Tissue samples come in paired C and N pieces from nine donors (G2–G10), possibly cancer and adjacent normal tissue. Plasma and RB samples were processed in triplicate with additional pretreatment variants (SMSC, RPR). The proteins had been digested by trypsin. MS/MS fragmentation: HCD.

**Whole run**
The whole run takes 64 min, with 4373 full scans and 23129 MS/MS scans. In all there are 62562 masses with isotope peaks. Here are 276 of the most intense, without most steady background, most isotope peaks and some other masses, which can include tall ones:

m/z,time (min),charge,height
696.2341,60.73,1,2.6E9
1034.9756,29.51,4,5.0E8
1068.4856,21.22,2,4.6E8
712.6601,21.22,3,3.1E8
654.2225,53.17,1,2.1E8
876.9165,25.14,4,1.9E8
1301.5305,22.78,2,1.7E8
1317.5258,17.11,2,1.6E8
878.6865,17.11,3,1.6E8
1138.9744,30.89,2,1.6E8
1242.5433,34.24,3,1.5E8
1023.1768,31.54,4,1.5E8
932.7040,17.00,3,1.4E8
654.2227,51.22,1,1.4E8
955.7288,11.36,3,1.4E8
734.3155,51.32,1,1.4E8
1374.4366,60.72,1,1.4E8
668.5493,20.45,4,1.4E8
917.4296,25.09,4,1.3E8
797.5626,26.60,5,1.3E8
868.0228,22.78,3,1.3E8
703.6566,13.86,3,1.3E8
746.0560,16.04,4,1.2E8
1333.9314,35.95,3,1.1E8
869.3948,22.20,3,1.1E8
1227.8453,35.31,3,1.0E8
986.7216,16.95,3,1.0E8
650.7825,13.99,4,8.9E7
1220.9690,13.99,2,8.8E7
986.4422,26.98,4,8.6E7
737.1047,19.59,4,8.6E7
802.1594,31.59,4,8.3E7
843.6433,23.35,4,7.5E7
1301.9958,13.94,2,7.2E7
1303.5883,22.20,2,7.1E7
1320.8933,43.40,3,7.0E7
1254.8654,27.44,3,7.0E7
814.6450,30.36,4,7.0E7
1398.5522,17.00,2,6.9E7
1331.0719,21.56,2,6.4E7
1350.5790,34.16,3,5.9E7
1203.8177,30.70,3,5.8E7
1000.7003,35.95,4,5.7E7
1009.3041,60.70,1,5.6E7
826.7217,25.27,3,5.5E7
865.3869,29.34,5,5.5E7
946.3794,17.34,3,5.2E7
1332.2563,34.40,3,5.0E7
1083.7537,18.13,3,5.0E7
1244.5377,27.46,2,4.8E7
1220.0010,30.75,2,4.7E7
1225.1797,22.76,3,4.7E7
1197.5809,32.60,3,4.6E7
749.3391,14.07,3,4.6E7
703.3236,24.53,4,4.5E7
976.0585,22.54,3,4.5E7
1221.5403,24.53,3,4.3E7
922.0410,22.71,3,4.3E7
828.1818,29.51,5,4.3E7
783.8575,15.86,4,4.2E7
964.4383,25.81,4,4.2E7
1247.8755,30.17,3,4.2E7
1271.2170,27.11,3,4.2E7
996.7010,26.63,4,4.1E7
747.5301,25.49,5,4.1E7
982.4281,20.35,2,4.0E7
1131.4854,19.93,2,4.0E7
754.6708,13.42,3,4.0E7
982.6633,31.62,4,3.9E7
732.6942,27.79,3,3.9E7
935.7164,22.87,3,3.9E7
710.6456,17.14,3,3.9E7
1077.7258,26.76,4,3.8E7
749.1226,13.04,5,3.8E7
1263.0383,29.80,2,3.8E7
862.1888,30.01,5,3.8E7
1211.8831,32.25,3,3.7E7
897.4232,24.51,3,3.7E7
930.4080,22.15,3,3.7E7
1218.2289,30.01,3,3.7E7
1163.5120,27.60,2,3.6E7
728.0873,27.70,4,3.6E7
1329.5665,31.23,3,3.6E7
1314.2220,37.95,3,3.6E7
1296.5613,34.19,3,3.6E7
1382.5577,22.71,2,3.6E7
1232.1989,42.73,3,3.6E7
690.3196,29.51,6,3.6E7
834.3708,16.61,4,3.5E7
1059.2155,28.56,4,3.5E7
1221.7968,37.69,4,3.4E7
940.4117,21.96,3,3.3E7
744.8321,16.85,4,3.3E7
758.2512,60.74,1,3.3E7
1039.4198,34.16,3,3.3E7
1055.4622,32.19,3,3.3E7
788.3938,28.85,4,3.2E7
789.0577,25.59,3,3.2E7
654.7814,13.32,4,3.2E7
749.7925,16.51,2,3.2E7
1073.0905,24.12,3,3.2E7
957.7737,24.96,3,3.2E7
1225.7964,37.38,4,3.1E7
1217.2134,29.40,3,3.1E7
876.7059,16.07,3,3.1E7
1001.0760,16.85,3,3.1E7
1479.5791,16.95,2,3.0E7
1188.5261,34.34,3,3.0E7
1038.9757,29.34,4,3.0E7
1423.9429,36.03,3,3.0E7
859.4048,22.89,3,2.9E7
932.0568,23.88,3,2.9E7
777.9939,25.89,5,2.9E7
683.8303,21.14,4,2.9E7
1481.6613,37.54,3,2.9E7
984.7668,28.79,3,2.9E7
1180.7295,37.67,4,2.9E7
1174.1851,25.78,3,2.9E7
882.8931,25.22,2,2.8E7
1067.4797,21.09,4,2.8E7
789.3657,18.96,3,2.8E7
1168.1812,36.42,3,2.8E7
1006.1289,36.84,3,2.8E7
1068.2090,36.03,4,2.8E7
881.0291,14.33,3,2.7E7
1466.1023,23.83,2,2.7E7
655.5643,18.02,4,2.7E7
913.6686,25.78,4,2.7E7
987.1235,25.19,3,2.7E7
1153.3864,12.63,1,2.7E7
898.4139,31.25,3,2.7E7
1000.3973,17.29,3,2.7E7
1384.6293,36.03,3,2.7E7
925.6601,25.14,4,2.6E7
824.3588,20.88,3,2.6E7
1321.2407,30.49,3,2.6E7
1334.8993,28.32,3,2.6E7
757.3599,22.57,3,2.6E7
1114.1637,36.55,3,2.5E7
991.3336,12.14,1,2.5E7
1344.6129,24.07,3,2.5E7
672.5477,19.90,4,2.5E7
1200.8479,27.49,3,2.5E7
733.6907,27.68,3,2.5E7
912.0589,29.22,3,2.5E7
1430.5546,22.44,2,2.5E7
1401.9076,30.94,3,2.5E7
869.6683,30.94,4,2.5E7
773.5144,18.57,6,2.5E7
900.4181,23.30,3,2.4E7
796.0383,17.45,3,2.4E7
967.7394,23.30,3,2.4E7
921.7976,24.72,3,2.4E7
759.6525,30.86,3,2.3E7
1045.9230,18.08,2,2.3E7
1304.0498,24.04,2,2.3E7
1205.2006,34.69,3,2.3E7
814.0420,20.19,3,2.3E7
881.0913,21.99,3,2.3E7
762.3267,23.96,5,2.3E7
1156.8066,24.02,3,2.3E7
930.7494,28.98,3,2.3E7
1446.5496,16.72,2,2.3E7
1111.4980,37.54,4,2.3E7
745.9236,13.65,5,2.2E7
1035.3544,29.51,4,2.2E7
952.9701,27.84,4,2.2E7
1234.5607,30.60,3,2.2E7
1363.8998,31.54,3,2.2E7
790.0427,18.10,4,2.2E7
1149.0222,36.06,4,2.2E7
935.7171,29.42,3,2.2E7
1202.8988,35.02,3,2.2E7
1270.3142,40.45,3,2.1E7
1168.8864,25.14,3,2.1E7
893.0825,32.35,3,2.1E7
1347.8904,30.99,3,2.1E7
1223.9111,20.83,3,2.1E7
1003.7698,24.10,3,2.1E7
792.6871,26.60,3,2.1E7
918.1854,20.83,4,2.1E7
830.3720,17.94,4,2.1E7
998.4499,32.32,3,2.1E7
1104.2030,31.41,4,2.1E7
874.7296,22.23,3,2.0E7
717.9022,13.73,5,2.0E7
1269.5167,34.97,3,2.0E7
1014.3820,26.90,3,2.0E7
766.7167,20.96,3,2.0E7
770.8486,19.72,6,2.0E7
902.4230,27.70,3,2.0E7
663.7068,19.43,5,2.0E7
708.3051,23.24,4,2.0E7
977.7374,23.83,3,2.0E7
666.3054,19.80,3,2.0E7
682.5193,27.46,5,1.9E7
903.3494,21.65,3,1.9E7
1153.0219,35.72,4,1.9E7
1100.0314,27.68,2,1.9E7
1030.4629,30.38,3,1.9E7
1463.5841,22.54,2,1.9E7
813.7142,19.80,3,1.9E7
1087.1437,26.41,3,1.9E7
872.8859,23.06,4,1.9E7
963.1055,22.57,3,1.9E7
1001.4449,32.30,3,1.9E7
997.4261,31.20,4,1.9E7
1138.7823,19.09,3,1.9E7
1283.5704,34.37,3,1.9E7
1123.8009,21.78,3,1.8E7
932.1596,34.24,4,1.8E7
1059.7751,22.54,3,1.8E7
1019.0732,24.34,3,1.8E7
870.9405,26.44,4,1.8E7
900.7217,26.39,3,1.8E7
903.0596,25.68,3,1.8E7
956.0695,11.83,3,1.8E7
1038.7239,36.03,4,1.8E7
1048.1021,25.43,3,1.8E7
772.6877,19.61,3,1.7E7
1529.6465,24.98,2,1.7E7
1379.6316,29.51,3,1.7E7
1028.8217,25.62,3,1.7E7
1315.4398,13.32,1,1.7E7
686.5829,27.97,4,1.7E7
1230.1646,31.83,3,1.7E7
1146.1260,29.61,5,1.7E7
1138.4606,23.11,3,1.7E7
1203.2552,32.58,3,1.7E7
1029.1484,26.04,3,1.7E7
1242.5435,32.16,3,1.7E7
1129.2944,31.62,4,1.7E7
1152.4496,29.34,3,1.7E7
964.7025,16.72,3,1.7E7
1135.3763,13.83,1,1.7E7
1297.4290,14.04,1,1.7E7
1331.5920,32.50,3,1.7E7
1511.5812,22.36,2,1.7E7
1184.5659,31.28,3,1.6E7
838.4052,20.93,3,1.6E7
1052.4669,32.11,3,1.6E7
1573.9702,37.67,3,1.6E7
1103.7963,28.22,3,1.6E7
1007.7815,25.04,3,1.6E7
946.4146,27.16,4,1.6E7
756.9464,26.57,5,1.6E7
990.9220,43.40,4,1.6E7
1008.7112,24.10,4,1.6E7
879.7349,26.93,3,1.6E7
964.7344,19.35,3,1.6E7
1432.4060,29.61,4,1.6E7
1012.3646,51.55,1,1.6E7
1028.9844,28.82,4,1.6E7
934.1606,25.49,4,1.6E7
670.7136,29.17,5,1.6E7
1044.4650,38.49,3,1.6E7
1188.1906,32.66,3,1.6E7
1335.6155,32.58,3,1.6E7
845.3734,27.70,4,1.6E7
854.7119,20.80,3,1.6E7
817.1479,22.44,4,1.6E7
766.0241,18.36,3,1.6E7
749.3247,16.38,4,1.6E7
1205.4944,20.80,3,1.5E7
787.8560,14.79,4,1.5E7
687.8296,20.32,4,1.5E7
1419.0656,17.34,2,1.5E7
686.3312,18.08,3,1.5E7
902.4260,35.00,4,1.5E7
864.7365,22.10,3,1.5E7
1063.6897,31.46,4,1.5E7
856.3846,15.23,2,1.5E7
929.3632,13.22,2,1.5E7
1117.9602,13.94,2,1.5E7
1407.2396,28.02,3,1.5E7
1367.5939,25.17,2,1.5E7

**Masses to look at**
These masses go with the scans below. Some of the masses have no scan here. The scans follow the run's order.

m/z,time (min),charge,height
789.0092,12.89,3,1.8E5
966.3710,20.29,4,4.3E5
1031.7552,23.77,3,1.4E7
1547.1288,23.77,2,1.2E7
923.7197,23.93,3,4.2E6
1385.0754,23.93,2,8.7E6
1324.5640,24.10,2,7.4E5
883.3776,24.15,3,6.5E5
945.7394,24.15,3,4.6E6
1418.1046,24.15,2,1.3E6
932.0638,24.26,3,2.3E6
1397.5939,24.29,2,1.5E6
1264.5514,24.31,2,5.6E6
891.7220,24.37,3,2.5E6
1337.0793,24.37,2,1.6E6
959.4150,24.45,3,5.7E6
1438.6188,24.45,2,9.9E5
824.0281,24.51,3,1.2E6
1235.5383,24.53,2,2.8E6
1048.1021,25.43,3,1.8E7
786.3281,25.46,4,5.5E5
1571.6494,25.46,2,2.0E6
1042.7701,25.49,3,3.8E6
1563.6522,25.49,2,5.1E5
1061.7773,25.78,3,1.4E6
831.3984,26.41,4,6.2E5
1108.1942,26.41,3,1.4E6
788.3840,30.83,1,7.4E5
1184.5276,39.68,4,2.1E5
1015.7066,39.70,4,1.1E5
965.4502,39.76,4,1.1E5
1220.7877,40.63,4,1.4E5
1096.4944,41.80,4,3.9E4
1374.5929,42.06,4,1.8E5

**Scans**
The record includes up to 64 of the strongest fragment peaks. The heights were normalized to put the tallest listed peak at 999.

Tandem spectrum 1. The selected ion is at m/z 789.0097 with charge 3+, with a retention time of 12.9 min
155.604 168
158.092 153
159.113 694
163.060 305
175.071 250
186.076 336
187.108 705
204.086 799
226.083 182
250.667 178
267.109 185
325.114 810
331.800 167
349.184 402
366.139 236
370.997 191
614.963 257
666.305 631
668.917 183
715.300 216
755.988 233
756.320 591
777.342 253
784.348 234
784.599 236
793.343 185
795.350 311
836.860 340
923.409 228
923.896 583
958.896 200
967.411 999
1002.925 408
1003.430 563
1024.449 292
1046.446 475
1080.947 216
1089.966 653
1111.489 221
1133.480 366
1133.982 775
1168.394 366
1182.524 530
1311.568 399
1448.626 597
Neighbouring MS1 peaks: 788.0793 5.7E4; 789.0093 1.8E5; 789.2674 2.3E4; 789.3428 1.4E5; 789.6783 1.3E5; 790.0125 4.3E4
Explained peaks:
349.18 y3 +SSR
666.31 y6 +TSE
795.35 y7 +E
923.41 y8 +Q
1024.45 y9 +T
1111.49 y10 +S
1182.52 y11 +A
1311.57 y12 +E
1448.63 y13 +H
793.34 y14++ +H
836.86 y15++ +S
923.90 y17++ +SS
967.41 y18++ +S
1002.93 y19++ +A
1046.45 y20++ +S
1089.97 y21++ +S
1133.48 y22++ +S
755.99 y22+++
187.11 b2 +VS
158.09 y1-NH3
777.34 y7-H2O
784.35 y14-H2O++
958.90 y18-NH3++
1080.95 y21-H2O++
159.11 a2
175.07 int. SS
267.11 int. HE
756.32 y22+++ M+1
1003.43 y19++ M+1
1133.98 y22++ M+1
Shortlist:
- VSSSASSSSHHEASTQETSESSR (0.99)

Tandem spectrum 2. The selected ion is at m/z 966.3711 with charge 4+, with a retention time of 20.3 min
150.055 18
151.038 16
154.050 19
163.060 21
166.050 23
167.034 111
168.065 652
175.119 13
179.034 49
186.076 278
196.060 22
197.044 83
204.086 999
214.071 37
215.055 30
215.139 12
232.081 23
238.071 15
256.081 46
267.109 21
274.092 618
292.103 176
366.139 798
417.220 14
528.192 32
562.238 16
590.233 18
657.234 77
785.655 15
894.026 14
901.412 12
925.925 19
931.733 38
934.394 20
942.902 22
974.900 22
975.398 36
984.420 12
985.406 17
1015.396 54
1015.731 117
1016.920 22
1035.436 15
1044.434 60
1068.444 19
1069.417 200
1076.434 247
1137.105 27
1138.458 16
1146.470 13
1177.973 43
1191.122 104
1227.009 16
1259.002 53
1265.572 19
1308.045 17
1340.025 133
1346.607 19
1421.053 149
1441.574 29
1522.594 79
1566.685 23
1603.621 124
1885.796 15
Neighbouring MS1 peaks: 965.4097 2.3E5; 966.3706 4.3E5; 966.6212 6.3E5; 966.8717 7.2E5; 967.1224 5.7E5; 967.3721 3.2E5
Explained peaks:
175.12 y1 +R
417.22 y4 +GQG
985.41 y8
267.11 b2 +HE
590.23 b5 +EGH
562.24 a5
168.07 ox HexNAc-2H2O
186.08 ox HexNAc-H2O
204.09 ox HexNAc
274.09 ox NeuAc-H2O
292.10 ox NeuAc
366.14 ox HexHexNAc
528.19 ox Hex2HexNAc
657.23 ox HexHexNAcNeuAc
785.66 Y2+++
974.90 Y0++
1076.43 Y1++
1177.97 Y2++
1259.00 Y3++
1340.03 Y4++
1421.05 Y5++
975.40 Y0++ M+1
Shortlist:
- HEEGHM(+15.99)LN(+1913.68)C(+57.02)TC(+57.02)FGQGR (0.90)

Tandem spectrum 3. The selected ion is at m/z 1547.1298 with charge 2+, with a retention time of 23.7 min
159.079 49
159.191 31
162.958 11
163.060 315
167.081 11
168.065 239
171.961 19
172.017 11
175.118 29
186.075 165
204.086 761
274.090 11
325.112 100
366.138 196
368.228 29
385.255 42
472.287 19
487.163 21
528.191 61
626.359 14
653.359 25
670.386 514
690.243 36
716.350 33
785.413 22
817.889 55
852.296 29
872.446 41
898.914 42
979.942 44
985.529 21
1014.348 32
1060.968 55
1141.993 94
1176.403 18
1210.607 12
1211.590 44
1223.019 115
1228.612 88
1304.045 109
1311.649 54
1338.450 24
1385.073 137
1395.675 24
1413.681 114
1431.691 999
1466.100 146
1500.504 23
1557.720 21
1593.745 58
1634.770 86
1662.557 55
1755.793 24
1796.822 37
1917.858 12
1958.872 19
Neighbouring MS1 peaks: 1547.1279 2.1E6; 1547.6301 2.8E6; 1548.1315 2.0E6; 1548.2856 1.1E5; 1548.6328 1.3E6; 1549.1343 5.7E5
Explained peaks:
175.12 y1 +R
385.26 y3 +PL
472.29 y4 +S
670.39 y6 +PT
785.41 y7 +D
872.45 y8 +S
985.53 y9 +I
368.23 y3-NH3
653.36 y6-NH3
168.07 ox HexNAc-2H2O
186.08 ox HexNAc-H2O
204.09 ox HexNAc
366.14 ox HexHexNAc
528.19 ox Hex2HexNAc
716.35 Y1++
817.89 Y2++
898.91 Y3++
979.94 Y4++
1060.97 Y5++
1228.61 Y0
1431.69 Y1
1634.77 Y2
1796.82 Y3
1958.87 Y4
Shortlist:
- EN(+1864.63)ISDPTSPLR (0.90)

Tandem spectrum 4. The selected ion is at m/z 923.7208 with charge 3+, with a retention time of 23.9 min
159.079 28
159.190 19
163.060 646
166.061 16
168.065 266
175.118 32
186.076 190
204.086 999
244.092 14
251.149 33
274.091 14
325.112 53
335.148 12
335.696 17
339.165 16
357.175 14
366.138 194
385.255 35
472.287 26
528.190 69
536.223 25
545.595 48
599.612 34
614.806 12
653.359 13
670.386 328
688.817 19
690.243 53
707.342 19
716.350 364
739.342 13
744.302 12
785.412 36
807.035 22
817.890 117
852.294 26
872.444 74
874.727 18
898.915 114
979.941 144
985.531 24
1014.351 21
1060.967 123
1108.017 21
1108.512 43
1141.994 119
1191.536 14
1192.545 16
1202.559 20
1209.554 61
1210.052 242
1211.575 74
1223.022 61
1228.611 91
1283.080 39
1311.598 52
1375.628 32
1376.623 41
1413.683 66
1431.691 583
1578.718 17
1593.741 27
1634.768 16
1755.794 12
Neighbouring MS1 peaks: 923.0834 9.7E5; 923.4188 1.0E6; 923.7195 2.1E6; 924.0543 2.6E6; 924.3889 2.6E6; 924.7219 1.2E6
Explained peaks:
175.12 y1 +R
385.26 y3 +PL
472.29 y4 +S
670.39 y6 +PT
335.70 y6++
785.41 y7 +D
872.44 y8 +S
985.53 y9 +I
244.09 b2 +EN
357.18 b3 +I
653.36 y6-NH3
339.17 b3-H2O
168.07 ox HexNAc-2H2O
186.08 ox HexNAc-H2O
204.09 ox HexNAc
366.14 ox HexHexNAc
528.19 ox Hex2HexNAc
545.60 Y2+++
599.61 Y3+++
614.81 Y0++
716.35 Y1++
817.89 Y2++
898.92 Y3++
979.94 Y4++
1060.97 Y5++
1228.61 Y0
1431.69 Y1
1634.77 Y2
Shortlist:
- EN(+1540.53)ISDPTSPLR (0.90)

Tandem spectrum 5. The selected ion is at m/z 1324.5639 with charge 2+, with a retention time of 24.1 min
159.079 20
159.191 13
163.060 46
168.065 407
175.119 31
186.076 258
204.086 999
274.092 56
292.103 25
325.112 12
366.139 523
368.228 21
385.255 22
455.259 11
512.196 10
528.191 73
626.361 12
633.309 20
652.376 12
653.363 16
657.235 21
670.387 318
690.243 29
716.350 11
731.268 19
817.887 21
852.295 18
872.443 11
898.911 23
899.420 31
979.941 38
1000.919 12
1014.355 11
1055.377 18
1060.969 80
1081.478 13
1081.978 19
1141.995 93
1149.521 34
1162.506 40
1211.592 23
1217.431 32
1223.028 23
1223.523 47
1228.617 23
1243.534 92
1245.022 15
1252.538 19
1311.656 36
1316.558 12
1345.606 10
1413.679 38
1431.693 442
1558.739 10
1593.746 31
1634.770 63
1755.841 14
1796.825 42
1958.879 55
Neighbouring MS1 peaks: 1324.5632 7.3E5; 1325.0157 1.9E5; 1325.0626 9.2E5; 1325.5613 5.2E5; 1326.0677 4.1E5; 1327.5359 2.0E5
Explained peaks:
175.12 y1 +R
385.26 y3 +PL
670.39 y6 +PTS
872.44 y8 +SD
368.23 y3-NH3
455.26 y4-NH3
652.38 y6-H2O
653.36 y6-NH3
168.07 ox HexNAc-2H2O
186.08 ox HexNAc-H2O
204.09 ox HexNAc
366.14 ox HexHexNAc
528.19 ox Hex2HexNAc
716.35 Y1++
817.89 Y2++
898.91 Y3++
979.94 Y4++
1060.97 Y5++
1228.62 Y0
1431.69 Y1
1634.77 Y2
1796.83 Y3
1958.88 Y4
899.42 Y3++ M+1
Shortlist:
- ENISDPTSPLR plus an N-glycan near 1420 Da; its composition is open (0.90)

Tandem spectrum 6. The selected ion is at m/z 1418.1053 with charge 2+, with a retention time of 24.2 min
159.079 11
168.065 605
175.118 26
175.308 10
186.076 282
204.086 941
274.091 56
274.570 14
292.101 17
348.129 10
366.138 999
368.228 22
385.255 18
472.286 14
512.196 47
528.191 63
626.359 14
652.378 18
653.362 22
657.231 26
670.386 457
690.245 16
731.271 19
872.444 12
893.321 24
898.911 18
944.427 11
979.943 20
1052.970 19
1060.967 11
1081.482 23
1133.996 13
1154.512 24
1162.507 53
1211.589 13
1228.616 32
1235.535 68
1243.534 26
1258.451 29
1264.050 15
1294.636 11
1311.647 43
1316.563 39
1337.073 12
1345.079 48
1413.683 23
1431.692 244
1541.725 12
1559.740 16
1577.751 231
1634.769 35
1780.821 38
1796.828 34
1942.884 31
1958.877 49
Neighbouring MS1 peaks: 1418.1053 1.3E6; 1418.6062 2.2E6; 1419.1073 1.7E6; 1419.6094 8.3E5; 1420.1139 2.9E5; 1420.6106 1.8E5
Explained peaks:
175.12 y1 +R
385.26 y3 +PL
472.29 y4 +S
670.39 y6 +PT
872.44 y8 +SD
368.23 y3-NH3
652.38 y6-H2O
653.36 y6-NH3
168.07 ox HexNAc-2H2O
186.08 ox HexNAc-H2O
204.09 ox HexNAc
366.14 ox HexHexNAc
512.20 ox HexHexNAcFuc
528.19 ox Hex2HexNAc
898.91 Y3++
979.94 Y4++
1060.97 Y5++
1228.62 Y0
1431.69 Y1
1577.75 Y1+Fuc
1634.77 Y2
1780.82 Y2+Fuc
1796.83 Y3
1958.88 Y4
Shortlist:
- ENISDPTSPLR plus an N-glycan near 1607 Da; its composition is open (0.90)

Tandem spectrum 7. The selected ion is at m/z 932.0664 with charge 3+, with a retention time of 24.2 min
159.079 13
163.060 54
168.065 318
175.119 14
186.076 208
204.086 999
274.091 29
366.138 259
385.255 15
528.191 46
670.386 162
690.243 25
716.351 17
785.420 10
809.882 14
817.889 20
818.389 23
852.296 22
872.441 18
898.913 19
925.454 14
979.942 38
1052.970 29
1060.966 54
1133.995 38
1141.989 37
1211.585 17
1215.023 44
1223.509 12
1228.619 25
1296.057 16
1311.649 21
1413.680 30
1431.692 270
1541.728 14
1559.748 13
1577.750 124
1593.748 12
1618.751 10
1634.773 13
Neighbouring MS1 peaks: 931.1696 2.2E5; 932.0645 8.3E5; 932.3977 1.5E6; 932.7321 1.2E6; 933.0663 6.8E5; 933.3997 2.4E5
Explained peaks:
175.12 y1 +R
385.26 y3 +PL
670.39 y6 +PTS
785.42 y7 +D
872.44 y8 +S
168.07 ox HexNAc-2H2O
186.08 ox HexNAc-H2O
204.09 ox HexNAc
366.14 ox HexHexNAc
528.19 ox Hex2HexNAc
716.35 Y1++
817.89 Y2++
898.91 Y3++
979.94 Y4++
1060.97 Y5++
1228.62 Y0
1431.69 Y1
1577.75 Y1+Fuc
1634.77 Y2
818.39 Y2++ M+1
Shortlist:
- EN(+1565.56)ISDPTSPLR (0.90)

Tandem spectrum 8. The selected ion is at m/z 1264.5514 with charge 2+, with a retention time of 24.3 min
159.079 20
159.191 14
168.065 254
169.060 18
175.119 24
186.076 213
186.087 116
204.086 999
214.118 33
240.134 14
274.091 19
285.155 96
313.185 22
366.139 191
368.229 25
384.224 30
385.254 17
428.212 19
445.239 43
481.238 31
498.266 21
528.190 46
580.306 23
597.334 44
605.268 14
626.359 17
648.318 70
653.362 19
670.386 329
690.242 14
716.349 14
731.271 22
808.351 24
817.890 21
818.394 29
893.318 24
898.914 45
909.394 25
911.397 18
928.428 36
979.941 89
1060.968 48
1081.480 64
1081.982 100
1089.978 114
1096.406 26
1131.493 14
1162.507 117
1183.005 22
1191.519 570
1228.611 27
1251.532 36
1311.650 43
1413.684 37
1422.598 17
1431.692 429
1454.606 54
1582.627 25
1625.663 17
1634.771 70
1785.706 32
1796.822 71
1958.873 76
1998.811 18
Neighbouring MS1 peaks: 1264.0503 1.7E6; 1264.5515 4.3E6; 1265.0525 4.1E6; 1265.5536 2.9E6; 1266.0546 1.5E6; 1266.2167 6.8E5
Explained peaks:
175.12 y1 +R
385.25 y3 +PL
670.39 y6 +PTS
368.23 y3-NH3
653.36 y6-NH3
428.21 y8-NH3++
168.07 ox HexNAc-2H2O
186.08 ox HexNAc-H2O
204.09 ox HexNAc
366.14 ox HexHexNAc
528.19 ox Hex2HexNAc
716.35 Y1++
817.89 Y2++
898.91 Y3++
979.94 Y4++
1060.97 Y5++
1228.61 Y0
1431.69 Y1
1634.77 Y2
1796.82 Y3
1958.87 Y4
818.39 Y2++ M+1
Shortlist:
- EN(+1298.48)ISDPTSPLR picked at isotope +1 (0.90)

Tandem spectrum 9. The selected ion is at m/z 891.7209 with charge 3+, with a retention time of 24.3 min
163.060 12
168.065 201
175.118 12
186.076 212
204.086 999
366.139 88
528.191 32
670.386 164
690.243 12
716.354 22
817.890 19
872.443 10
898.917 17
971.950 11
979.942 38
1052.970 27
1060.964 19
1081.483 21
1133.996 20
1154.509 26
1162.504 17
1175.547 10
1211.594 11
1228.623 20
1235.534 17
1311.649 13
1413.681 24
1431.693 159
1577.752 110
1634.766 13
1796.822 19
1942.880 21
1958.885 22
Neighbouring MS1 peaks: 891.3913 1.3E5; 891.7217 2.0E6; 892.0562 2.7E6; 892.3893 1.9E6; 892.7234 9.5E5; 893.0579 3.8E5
Explained peaks:
175.12 y1 +R
670.39 y6
872.44 y8 +SD
168.07 ox HexNAc-2H2O
186.08 ox HexNAc-H2O
204.09 ox HexNAc
366.14 ox HexHexNAc
528.19 ox Hex2HexNAc
716.35 Y1++
817.89 Y2++
898.92 Y3++
979.94 Y4++
1060.96 Y5++
1228.62 Y0
1431.69 Y1
1577.75 Y1+Fuc
1634.77 Y2
1796.82 Y3
1958.89 Y4
Shortlist:
- EN(+1444.53)ISDPTSPLR (0.90)

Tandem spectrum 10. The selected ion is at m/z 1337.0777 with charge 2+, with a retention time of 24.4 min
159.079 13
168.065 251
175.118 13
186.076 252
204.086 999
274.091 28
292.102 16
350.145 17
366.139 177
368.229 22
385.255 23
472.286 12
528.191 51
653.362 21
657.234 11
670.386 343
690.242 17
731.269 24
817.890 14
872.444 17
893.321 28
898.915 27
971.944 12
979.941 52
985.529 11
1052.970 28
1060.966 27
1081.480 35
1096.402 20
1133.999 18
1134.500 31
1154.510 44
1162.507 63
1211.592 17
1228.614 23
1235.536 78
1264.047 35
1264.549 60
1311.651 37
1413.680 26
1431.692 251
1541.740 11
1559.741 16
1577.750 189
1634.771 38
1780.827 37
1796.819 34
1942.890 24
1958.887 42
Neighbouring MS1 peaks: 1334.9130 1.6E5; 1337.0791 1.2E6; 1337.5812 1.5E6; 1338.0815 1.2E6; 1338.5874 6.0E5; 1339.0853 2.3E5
Explained peaks:
175.12 y1 +R
385.26 y3 +PL
472.29 y4 +S
670.39 y6 +PT
872.44 y8 +SD
985.53 y9 +I
368.23 y3-NH3
653.36 y6-NH3
168.07 ox HexNAc-2H2O
186.08 ox HexNAc-H2O
204.09 ox HexNAc
366.14 ox HexHexNAc
528.19 ox Hex2HexNAc
817.89 Y2++
898.92 Y3++
979.94 Y4++
1060.97 Y5++
1228.61 Y0
1431.69 Y1
1577.75 Y1+Fuc
1634.77 Y2
1780.83 Y2+Fuc
1796.82 Y3
1958.89 Y4
Shortlist:
- ENISDPTSPLR plus an N-glycan near 1445 Da; its composition is open (0.90)

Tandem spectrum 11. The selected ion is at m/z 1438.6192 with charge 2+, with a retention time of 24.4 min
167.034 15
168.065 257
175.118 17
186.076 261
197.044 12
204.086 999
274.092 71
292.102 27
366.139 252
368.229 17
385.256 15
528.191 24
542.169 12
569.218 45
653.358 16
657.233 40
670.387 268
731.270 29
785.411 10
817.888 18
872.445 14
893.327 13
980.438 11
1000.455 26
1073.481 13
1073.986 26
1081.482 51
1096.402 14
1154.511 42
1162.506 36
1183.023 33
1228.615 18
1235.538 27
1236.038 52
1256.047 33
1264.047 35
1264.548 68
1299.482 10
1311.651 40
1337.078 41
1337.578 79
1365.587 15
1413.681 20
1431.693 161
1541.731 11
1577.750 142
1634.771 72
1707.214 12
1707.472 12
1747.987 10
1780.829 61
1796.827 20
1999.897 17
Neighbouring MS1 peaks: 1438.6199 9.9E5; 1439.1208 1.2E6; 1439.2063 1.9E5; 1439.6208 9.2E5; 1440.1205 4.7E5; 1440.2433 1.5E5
Explained peaks:
175.12 y1 +R
385.26 y3 +PL
670.39 y6 +PTS
785.41 y7 +D
872.45 y8 +S
368.23 y3-NH3
653.36 y6-NH3
168.07 ox HexNAc-2H2O
186.08 ox HexNAc-H2O
204.09 ox HexNAc
366.14 ox HexHexNAc
528.19 ox Hex2HexNAc
817.89 Y2++
1228.62 Y0
1431.69 Y1
1577.75 Y1+Fuc
1634.77 Y2
1780.83 Y2+Fuc
1796.83 Y3
Shortlist:
- ENISDPTSPLR with an N-glycan of about 1648 Da, composition not settled (0.90)

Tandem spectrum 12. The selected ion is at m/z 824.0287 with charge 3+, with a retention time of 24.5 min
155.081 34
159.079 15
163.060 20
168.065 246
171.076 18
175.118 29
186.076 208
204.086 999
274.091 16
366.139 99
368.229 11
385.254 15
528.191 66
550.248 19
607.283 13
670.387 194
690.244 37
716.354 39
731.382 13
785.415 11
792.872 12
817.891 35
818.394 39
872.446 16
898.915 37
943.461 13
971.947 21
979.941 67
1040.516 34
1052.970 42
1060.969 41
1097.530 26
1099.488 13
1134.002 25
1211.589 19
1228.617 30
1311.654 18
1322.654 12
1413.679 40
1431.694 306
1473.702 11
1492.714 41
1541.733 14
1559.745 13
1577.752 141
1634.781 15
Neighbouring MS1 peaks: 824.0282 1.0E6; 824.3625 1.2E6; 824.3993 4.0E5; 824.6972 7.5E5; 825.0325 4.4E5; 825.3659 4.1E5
Explained peaks:
175.12 y1 +R
385.25 y3 +PL
670.39 y6 +PTS
785.42 y7 +D
872.45 y8 +S
368.23 y3-NH3
168.07 ox HexNAc-2H2O
186.08 ox HexNAc-H2O
204.09 ox HexNAc
366.14 ox HexHexNAc
528.19 ox Hex2HexNAc
716.35 Y1++
817.89 Y2++
898.92 Y3++
979.94 Y4++
1060.97 Y5++
1228.62 Y0
1431.69 Y1
1577.75 Y1+Fuc
1634.78 Y2
818.39 Y2++ M+1
Shortlist:
- EN(+1241.45)ISDPTSPLR (0.90)

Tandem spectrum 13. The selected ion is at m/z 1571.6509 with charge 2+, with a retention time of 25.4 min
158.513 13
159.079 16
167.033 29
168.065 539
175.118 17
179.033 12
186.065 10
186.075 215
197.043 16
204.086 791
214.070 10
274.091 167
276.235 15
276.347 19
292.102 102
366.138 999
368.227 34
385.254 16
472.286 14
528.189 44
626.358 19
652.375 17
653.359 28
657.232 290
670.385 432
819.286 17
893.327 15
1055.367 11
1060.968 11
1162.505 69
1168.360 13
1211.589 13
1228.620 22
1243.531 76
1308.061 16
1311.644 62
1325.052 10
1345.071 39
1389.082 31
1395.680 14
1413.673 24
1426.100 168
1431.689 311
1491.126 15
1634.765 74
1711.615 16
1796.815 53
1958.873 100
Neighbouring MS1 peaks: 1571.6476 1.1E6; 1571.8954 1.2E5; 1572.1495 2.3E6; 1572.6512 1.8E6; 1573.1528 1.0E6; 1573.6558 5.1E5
Explained peaks:
175.12 y1 +R
385.25 y3 +PL
472.29 y4 +S
670.39 y6 +PT
368.23 y3-NH3
652.38 y6-H2O
653.36 y6-NH3
168.07 ox HexNAc-2H2O
186.08 ox HexNAc-H2O
204.09 ox HexNAc
274.09 ox NeuAc-H2O
292.10 ox NeuAc
366.14 ox HexHexNAc
528.19 ox Hex2HexNAc
657.23 ox HexHexNAcNeuAc
1060.97 Y5++
1228.62 Y0
1431.69 Y1
1634.77 Y2
1796.82 Y3
1958.87 Y4
Shortlist:
- EN(+1913.68)ISDPTSPLR (0.90)

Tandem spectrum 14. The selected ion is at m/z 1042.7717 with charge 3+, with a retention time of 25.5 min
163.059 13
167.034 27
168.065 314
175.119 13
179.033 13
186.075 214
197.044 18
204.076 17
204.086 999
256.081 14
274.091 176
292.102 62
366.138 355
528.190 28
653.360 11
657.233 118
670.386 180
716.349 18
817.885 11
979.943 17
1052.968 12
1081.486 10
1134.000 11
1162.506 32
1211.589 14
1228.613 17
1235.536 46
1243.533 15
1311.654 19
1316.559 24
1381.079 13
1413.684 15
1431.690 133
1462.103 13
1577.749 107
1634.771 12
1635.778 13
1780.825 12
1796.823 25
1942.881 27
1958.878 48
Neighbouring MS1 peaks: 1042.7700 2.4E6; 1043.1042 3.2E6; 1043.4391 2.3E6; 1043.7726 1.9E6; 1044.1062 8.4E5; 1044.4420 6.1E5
Explained peaks:
175.12 y1 +R
670.39 y6
653.36 y6-NH3
168.07 ox HexNAc-2H2O
186.08 ox HexNAc-H2O
204.09 ox HexNAc
274.09 ox NeuAc-H2O
292.10 ox NeuAc
366.14 ox HexHexNAc
528.19 ox Hex2HexNAc
657.23 ox HexHexNAcNeuAc
716.35 Y1++
817.89 Y2++
979.94 Y4++
1228.61 Y0
1431.69 Y1
1577.75 Y1+Fuc
1634.77 Y2
1780.83 Y2+Fuc
1796.82 Y3
1958.88 Y4
1635.78 Y2 M+1
Shortlist:
- EN(+1897.68)ISDPTSPLR (0.90)

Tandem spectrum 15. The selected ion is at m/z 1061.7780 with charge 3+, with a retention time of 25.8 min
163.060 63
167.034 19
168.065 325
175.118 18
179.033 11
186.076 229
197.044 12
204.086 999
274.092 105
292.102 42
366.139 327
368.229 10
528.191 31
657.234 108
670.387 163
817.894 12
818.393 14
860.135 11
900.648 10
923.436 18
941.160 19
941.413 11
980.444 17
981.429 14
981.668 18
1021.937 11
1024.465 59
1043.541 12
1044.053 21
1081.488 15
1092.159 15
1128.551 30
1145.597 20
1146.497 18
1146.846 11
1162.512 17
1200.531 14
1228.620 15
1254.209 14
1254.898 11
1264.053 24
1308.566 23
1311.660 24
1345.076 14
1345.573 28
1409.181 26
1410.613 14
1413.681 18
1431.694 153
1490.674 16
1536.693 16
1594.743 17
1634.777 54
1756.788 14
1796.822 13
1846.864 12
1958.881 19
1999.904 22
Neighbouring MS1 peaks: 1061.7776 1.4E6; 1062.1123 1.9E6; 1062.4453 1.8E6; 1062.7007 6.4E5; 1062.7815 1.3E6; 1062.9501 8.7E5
Explained peaks:
175.12 y1 +R
670.39 y6
941.41 b9
368.23 y3-NH3
168.07 ox HexNAc-2H2O
186.08 ox HexNAc-H2O
204.09 ox HexNAc
274.09 ox NeuAc-H2O
292.10 ox NeuAc
366.14 ox HexHexNAc
528.19 ox Hex2HexNAc
657.23 ox HexHexNAcNeuAc
817.89 Y2++
1228.62 Y0
1431.69 Y1
1634.78 Y2
1796.82 Y3
1958.88 Y4
818.39 Y2++ M+1
Shortlist:
- EN(+1954.70)ISDPTSPLR (0.90)

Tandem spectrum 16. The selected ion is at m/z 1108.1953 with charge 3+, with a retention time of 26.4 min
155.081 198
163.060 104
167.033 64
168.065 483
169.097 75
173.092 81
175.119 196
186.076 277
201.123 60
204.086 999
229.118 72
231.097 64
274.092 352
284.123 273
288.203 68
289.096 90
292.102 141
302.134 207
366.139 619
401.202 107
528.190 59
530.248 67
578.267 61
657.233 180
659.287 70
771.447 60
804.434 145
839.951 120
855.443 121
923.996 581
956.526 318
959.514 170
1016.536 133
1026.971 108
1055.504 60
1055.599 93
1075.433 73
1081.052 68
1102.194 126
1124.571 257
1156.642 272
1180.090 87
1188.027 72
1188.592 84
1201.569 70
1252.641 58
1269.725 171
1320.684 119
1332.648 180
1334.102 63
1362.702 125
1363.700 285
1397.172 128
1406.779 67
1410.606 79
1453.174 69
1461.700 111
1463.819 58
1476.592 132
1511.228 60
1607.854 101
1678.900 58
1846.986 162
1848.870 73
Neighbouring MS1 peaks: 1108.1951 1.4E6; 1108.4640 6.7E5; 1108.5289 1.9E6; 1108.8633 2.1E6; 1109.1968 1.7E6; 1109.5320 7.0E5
Explained peaks:
175.12 y1 +R
288.20 y2 +L
771.45 y6
956.53 y8 +GQ
1055.60 y9 +V
1156.64 y10 +T
1269.73 y11 +L
1406.78 y12 +H
1463.82 y13 +G
1607.85 y15 +GS
804.43 y15++
1678.90 y16 +A
839.95 y16++
1846.99 y18 +PA
924.00 y18++
959.51 y19++ +A
1016.54 y20++ +N
1081.05 y21++ +E
1124.57 y22++ +S
1188.59 y23++ +Q
1252.64 y24++ +Q
1332.65 y25++ +C(+57.02)
1397.17 y26++ +E
1461.70 y27++ +E
1511.23 y28++ +V
173.09 b2 +AT
302.13 b3 +E
401.20 b4 +V
530.25 b5 +E
659.29 b6 +E
1075.43 b9 +C(+57.02)QQ
1476.59 b13
1180.09 y23-NH3++
1453.17 y27-NH3++
155.08 b2-H2O
284.12 b3-H2O
1102.19 precursor-H2O+++
169.10 int. AP
201.12 int. TV
229.12 int. EV
231.10 int. TE
289.10 int. C(+57.02)Q
Shortlist:
- ATEVEEC(+57.02)QQSENAPAAGSGHLTVGQQQQVLR (0.99)

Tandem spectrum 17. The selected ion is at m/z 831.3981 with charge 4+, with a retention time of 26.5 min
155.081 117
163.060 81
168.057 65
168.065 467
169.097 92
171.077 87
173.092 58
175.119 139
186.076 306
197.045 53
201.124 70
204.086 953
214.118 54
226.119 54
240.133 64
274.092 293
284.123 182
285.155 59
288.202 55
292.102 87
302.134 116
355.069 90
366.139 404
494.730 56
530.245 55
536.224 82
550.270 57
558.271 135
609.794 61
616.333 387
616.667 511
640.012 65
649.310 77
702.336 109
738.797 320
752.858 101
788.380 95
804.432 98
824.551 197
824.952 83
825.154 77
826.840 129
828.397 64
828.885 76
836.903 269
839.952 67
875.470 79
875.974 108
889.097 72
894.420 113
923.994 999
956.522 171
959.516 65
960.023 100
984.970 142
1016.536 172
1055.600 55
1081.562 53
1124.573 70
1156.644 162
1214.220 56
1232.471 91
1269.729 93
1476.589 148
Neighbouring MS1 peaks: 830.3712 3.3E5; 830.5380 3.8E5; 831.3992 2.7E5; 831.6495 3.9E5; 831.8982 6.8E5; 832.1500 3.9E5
The same neutral mass as scan 16, at another charge and at about the same time. Recurring here: scan 16's y10, y11, y15++, y16++, y18++, y19++, y20++ and y22++.
Explained peaks:
175.12 y1 +R
288.20 y2 +L
956.52 y8
1055.60 y9 +V
1156.64 y10 +T
1269.73 y11 +L
804.43 y15++
839.95 y16++ +A
875.47 y17++ +A
923.99 y18++ +P
616.33 y18+++
959.52 y19++ +A
640.01 y19+++
1016.54 y20++ +N
1124.57 y22++ +SE
788.38 y29++++
173.09 b2 +AT
302.13 b3 +E
530.25 b5 +VE
1476.59 b13
155.08 b2-H2O
284.12 b3-H2O
240.13 int. APA
285.16 int. VGQ
616.67 y18+++ M+1
875.97 y17++ M+1
960.02 y19++ M+1
Shortlist:
- ATEVEEC(+57.02)QQSENAPAAGSGHLTVGQQQQVLR (0.99)

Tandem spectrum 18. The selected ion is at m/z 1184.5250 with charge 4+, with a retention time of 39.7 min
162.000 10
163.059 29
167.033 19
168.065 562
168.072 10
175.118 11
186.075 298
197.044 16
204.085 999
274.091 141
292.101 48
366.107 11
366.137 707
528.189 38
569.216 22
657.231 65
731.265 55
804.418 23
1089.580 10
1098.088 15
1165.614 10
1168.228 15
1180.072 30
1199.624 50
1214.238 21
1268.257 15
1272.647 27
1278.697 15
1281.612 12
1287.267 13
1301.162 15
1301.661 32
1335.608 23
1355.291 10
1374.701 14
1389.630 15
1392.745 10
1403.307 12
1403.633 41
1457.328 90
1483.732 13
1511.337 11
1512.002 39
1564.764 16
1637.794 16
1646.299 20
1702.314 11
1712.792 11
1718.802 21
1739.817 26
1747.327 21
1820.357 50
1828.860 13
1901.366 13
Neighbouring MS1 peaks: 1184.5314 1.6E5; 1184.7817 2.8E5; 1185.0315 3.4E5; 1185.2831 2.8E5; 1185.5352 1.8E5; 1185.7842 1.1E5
Explained peaks:
175.12 y1 +R
804.42 y6
1165.61 y9 +TFI
1392.75 y11 +NL
168.07 ox HexNAc-2H2O
186.08 ox HexNAc-H2O
204.09 ox HexNAc
366.14 ox HexHexNAc
528.19 ox Hex2HexNAc
1098.09 Y0++
1199.62 Y1++
1272.65 Y1+Fuc++
1301.16 Y2++
1301.66 Y2++ M+1
Shortlist:
- LGSFEGLVNLTFIHLQHNR with an N-glycan of about 2540 Da, composition not settled (0.90)

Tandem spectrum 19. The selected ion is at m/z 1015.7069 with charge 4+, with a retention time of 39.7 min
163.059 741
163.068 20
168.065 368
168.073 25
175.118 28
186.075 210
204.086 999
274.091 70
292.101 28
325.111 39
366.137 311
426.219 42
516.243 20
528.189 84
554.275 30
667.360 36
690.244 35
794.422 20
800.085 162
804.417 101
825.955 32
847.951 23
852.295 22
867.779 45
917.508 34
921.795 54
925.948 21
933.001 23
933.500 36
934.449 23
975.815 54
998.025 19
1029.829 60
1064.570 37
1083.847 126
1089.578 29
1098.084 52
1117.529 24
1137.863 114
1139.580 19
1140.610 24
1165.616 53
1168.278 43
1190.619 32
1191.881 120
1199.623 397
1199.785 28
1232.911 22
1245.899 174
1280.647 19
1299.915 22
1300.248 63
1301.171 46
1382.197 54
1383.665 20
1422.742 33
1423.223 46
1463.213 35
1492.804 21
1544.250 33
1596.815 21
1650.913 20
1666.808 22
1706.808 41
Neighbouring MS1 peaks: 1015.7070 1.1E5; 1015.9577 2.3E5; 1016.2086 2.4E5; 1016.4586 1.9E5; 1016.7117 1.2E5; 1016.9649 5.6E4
Explained peaks:
175.12 y1 +R
426.22 y3 +HN
554.28 y4 +Q
667.36 y5 +L
804.42 y6 +H
917.51 y7 +I
1064.57 y8 +F
1165.62 y9 +T
516.24 b5-H2O
168.07 ox HexNAc-2H2O
186.08 ox HexNAc-H2O
204.09 ox HexNAc
366.14 ox HexHexNAc
528.19 ox Hex2HexNAc
800.09 Y1+++
867.78 Y2+++
921.80 Y3+++
975.82 Y4+++
1029.83 Y5+++
1098.08 Y0++
1199.62 Y1++
1301.17 Y2++
1382.20 Y3++
1463.21 Y4++
1544.25 Y5++
Shortlist:
- LGSFEGLVNLTFIHLQHNR, glycosylated (about 1865 Da of glycan, composition uncertain) (0.90)

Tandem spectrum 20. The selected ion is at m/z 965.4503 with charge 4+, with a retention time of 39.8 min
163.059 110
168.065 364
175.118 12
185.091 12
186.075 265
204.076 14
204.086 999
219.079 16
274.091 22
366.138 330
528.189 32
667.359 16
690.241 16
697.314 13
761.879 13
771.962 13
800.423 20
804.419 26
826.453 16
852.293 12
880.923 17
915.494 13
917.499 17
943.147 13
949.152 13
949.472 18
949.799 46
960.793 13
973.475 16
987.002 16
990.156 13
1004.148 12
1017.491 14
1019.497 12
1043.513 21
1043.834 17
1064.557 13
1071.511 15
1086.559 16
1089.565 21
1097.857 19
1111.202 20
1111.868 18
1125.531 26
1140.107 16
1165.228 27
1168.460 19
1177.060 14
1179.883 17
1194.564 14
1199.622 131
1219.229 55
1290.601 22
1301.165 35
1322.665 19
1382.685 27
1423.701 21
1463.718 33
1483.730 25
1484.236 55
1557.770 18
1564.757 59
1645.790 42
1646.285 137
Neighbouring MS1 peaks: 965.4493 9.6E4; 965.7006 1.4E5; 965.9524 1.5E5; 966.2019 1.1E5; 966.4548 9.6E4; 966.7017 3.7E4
Explained peaks:
175.12 y1 +R
667.36 y5
804.42 y6 +H
917.50 y7 +I
1064.56 y8 +F
168.07 ox HexNAc-2H2O
186.08 ox HexNAc-H2O
204.09 ox HexNAc
366.14 ox HexHexNAc
528.19 ox Hex2HexNAc
1199.62 Y1++
1301.17 Y2++
Shortlist:
- LGSFEGLVN(+1663.61)LTFIHLQHNR (0.90)

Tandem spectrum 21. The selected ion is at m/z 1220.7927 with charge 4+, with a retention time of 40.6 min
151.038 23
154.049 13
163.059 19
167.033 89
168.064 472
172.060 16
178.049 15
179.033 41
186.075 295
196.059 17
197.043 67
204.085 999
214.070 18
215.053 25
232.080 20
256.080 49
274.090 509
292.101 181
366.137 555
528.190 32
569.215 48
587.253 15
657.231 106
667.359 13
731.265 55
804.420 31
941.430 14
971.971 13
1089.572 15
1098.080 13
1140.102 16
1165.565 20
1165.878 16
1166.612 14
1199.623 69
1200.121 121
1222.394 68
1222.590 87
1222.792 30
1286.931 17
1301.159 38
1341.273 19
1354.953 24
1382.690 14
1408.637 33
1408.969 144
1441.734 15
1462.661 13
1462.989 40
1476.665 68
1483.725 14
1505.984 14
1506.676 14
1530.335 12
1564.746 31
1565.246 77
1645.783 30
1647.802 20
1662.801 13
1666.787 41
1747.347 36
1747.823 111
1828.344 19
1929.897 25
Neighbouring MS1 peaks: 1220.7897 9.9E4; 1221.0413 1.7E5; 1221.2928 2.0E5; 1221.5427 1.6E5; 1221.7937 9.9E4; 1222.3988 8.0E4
Explained peaks: no ion series assigned
Shortlist: not identified

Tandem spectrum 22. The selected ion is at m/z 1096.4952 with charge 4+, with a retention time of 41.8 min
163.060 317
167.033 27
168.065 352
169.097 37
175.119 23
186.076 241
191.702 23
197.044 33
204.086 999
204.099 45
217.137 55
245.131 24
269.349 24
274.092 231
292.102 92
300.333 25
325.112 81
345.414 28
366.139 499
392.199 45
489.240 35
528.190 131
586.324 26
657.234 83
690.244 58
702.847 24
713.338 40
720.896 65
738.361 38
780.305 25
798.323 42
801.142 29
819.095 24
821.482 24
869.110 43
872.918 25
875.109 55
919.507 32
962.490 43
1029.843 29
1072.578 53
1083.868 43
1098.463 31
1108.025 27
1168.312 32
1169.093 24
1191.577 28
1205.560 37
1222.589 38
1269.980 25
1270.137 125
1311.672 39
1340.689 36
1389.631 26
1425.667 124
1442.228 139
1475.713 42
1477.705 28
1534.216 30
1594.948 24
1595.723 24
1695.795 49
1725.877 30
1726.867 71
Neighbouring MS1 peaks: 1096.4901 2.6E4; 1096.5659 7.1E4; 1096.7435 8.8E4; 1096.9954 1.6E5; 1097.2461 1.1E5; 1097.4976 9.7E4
Explained peaks: no ion series assigned
Shortlist: no reliable match

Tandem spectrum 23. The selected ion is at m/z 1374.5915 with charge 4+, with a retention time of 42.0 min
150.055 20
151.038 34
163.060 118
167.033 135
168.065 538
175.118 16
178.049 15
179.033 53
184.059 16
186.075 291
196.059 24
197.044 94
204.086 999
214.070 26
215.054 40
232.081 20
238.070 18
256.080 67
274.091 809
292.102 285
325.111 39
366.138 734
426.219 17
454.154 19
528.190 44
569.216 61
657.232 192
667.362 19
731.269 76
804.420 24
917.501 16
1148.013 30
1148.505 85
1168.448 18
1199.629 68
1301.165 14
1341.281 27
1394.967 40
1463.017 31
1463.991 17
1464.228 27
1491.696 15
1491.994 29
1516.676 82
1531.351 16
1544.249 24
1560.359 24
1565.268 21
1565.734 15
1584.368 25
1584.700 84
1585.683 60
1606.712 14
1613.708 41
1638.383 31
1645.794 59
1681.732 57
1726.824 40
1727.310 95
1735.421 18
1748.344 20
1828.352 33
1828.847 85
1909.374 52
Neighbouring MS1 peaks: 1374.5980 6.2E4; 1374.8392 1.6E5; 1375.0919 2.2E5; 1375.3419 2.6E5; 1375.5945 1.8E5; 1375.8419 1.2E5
Explained peaks:
175.12 y1 +R
426.22 y3 +HN
667.36 y5 +LQ
804.42 y6 +H
917.50 y7 +I
168.07 ox HexNAc-2H2O
186.08 ox HexNAc-H2O
204.09 ox HexNAc
274.09 ox NeuAc-H2O
292.10 ox NeuAc
366.14 ox HexHexNAc
528.19 ox Hex2HexNAc
657.23 ox HexHexNAcNeuAc
1199.63 Y1++
1301.17 Y2++
1544.25 Y5++
Shortlist:
- LGSFEGLVNLTFIHLQHNR plus an N-glycan near 3300 Da; its composition is open (0.90)

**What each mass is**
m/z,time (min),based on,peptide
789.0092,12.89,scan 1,VSSSASSSSHHEASTQETSESSR
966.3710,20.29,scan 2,HEEGHM(+15.99)LN(+1913.68)C(+57.02)TC(+57.02)FGQGR
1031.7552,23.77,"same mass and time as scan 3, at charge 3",EN(+1864.63)ISDPTSPLR
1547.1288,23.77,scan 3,EN(+1864.63)ISDPTSPLR
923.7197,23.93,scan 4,EN(+1540.53)ISDPTSPLR
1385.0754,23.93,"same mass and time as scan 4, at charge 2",EN(+1540.53)ISDPTSPLR
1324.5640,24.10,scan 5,ENISDPTSPLR plus an N-glycan near 1420 Da; its composition is open
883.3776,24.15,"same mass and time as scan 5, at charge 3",ENISDPTSPLR carrying about 1420 Da of N-glycan of unsettled composition
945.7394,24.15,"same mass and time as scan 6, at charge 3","ENISDPTSPLR with an N-glycan of about 1607 Da, composition not settled"
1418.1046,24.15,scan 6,ENISDPTSPLR carrying about 1607 Da of N-glycan of unsettled composition
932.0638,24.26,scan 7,EN(+1565.56)ISDPTSPLR
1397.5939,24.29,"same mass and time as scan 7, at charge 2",EN(+1565.56)ISDPTSPLR
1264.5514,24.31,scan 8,EN(+1298.48)ISDPTSPLR picked at isotope +1
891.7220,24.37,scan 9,EN(+1444.53)ISDPTSPLR
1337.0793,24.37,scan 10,"ENISDPTSPLR, glycosylated (about 1445 Da of glycan, composition uncertain)"
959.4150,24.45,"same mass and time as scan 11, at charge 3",ENISDPTSPLR plus an N-glycan near 1648 Da; its composition is open
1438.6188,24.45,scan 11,"ENISDPTSPLR, glycosylated (about 1648 Da of glycan, composition uncertain)"
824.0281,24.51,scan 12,EN(+1241.45)ISDPTSPLR
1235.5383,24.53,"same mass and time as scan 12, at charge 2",EN(+1241.45)ISDPTSPLR
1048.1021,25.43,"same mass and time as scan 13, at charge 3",EN(+1913.68)ISDPTSPLR
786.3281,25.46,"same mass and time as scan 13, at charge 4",EN(+1913.68)ISDPTSPLR
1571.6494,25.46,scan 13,EN(+1913.68)ISDPTSPLR
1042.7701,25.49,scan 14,EN(+1897.68)ISDPTSPLR
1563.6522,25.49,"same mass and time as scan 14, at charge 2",EN(+1897.68)ISDPTSPLR
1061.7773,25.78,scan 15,EN(+1954.70)ISDPTSPLR
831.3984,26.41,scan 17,ATEVEEC(+57.02)QQSENAPAAGSGHLTVGQQQQVLR
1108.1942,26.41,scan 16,ATEVEEC(+57.02)QQSENAPAAGSGHLTVGQQQQVLR
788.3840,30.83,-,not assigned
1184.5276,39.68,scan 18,"LGSFEGLVNLTFIHLQHNR, glycosylated (about 2540 Da of glycan, composition uncertain)"
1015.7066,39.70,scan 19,"LGSFEGLVNLTFIHLQHNR with an N-glycan of about 1865 Da, composition not settled"
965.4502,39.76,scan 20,LGSFEGLVN(+1663.61)LTFIHLQHNR
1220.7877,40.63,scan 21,not assigned
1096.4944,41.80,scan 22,not assigned
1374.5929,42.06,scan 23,LGSFEGLVNLTFIHLQHNR carrying about 3300 Da of N-glycan of unsettled composition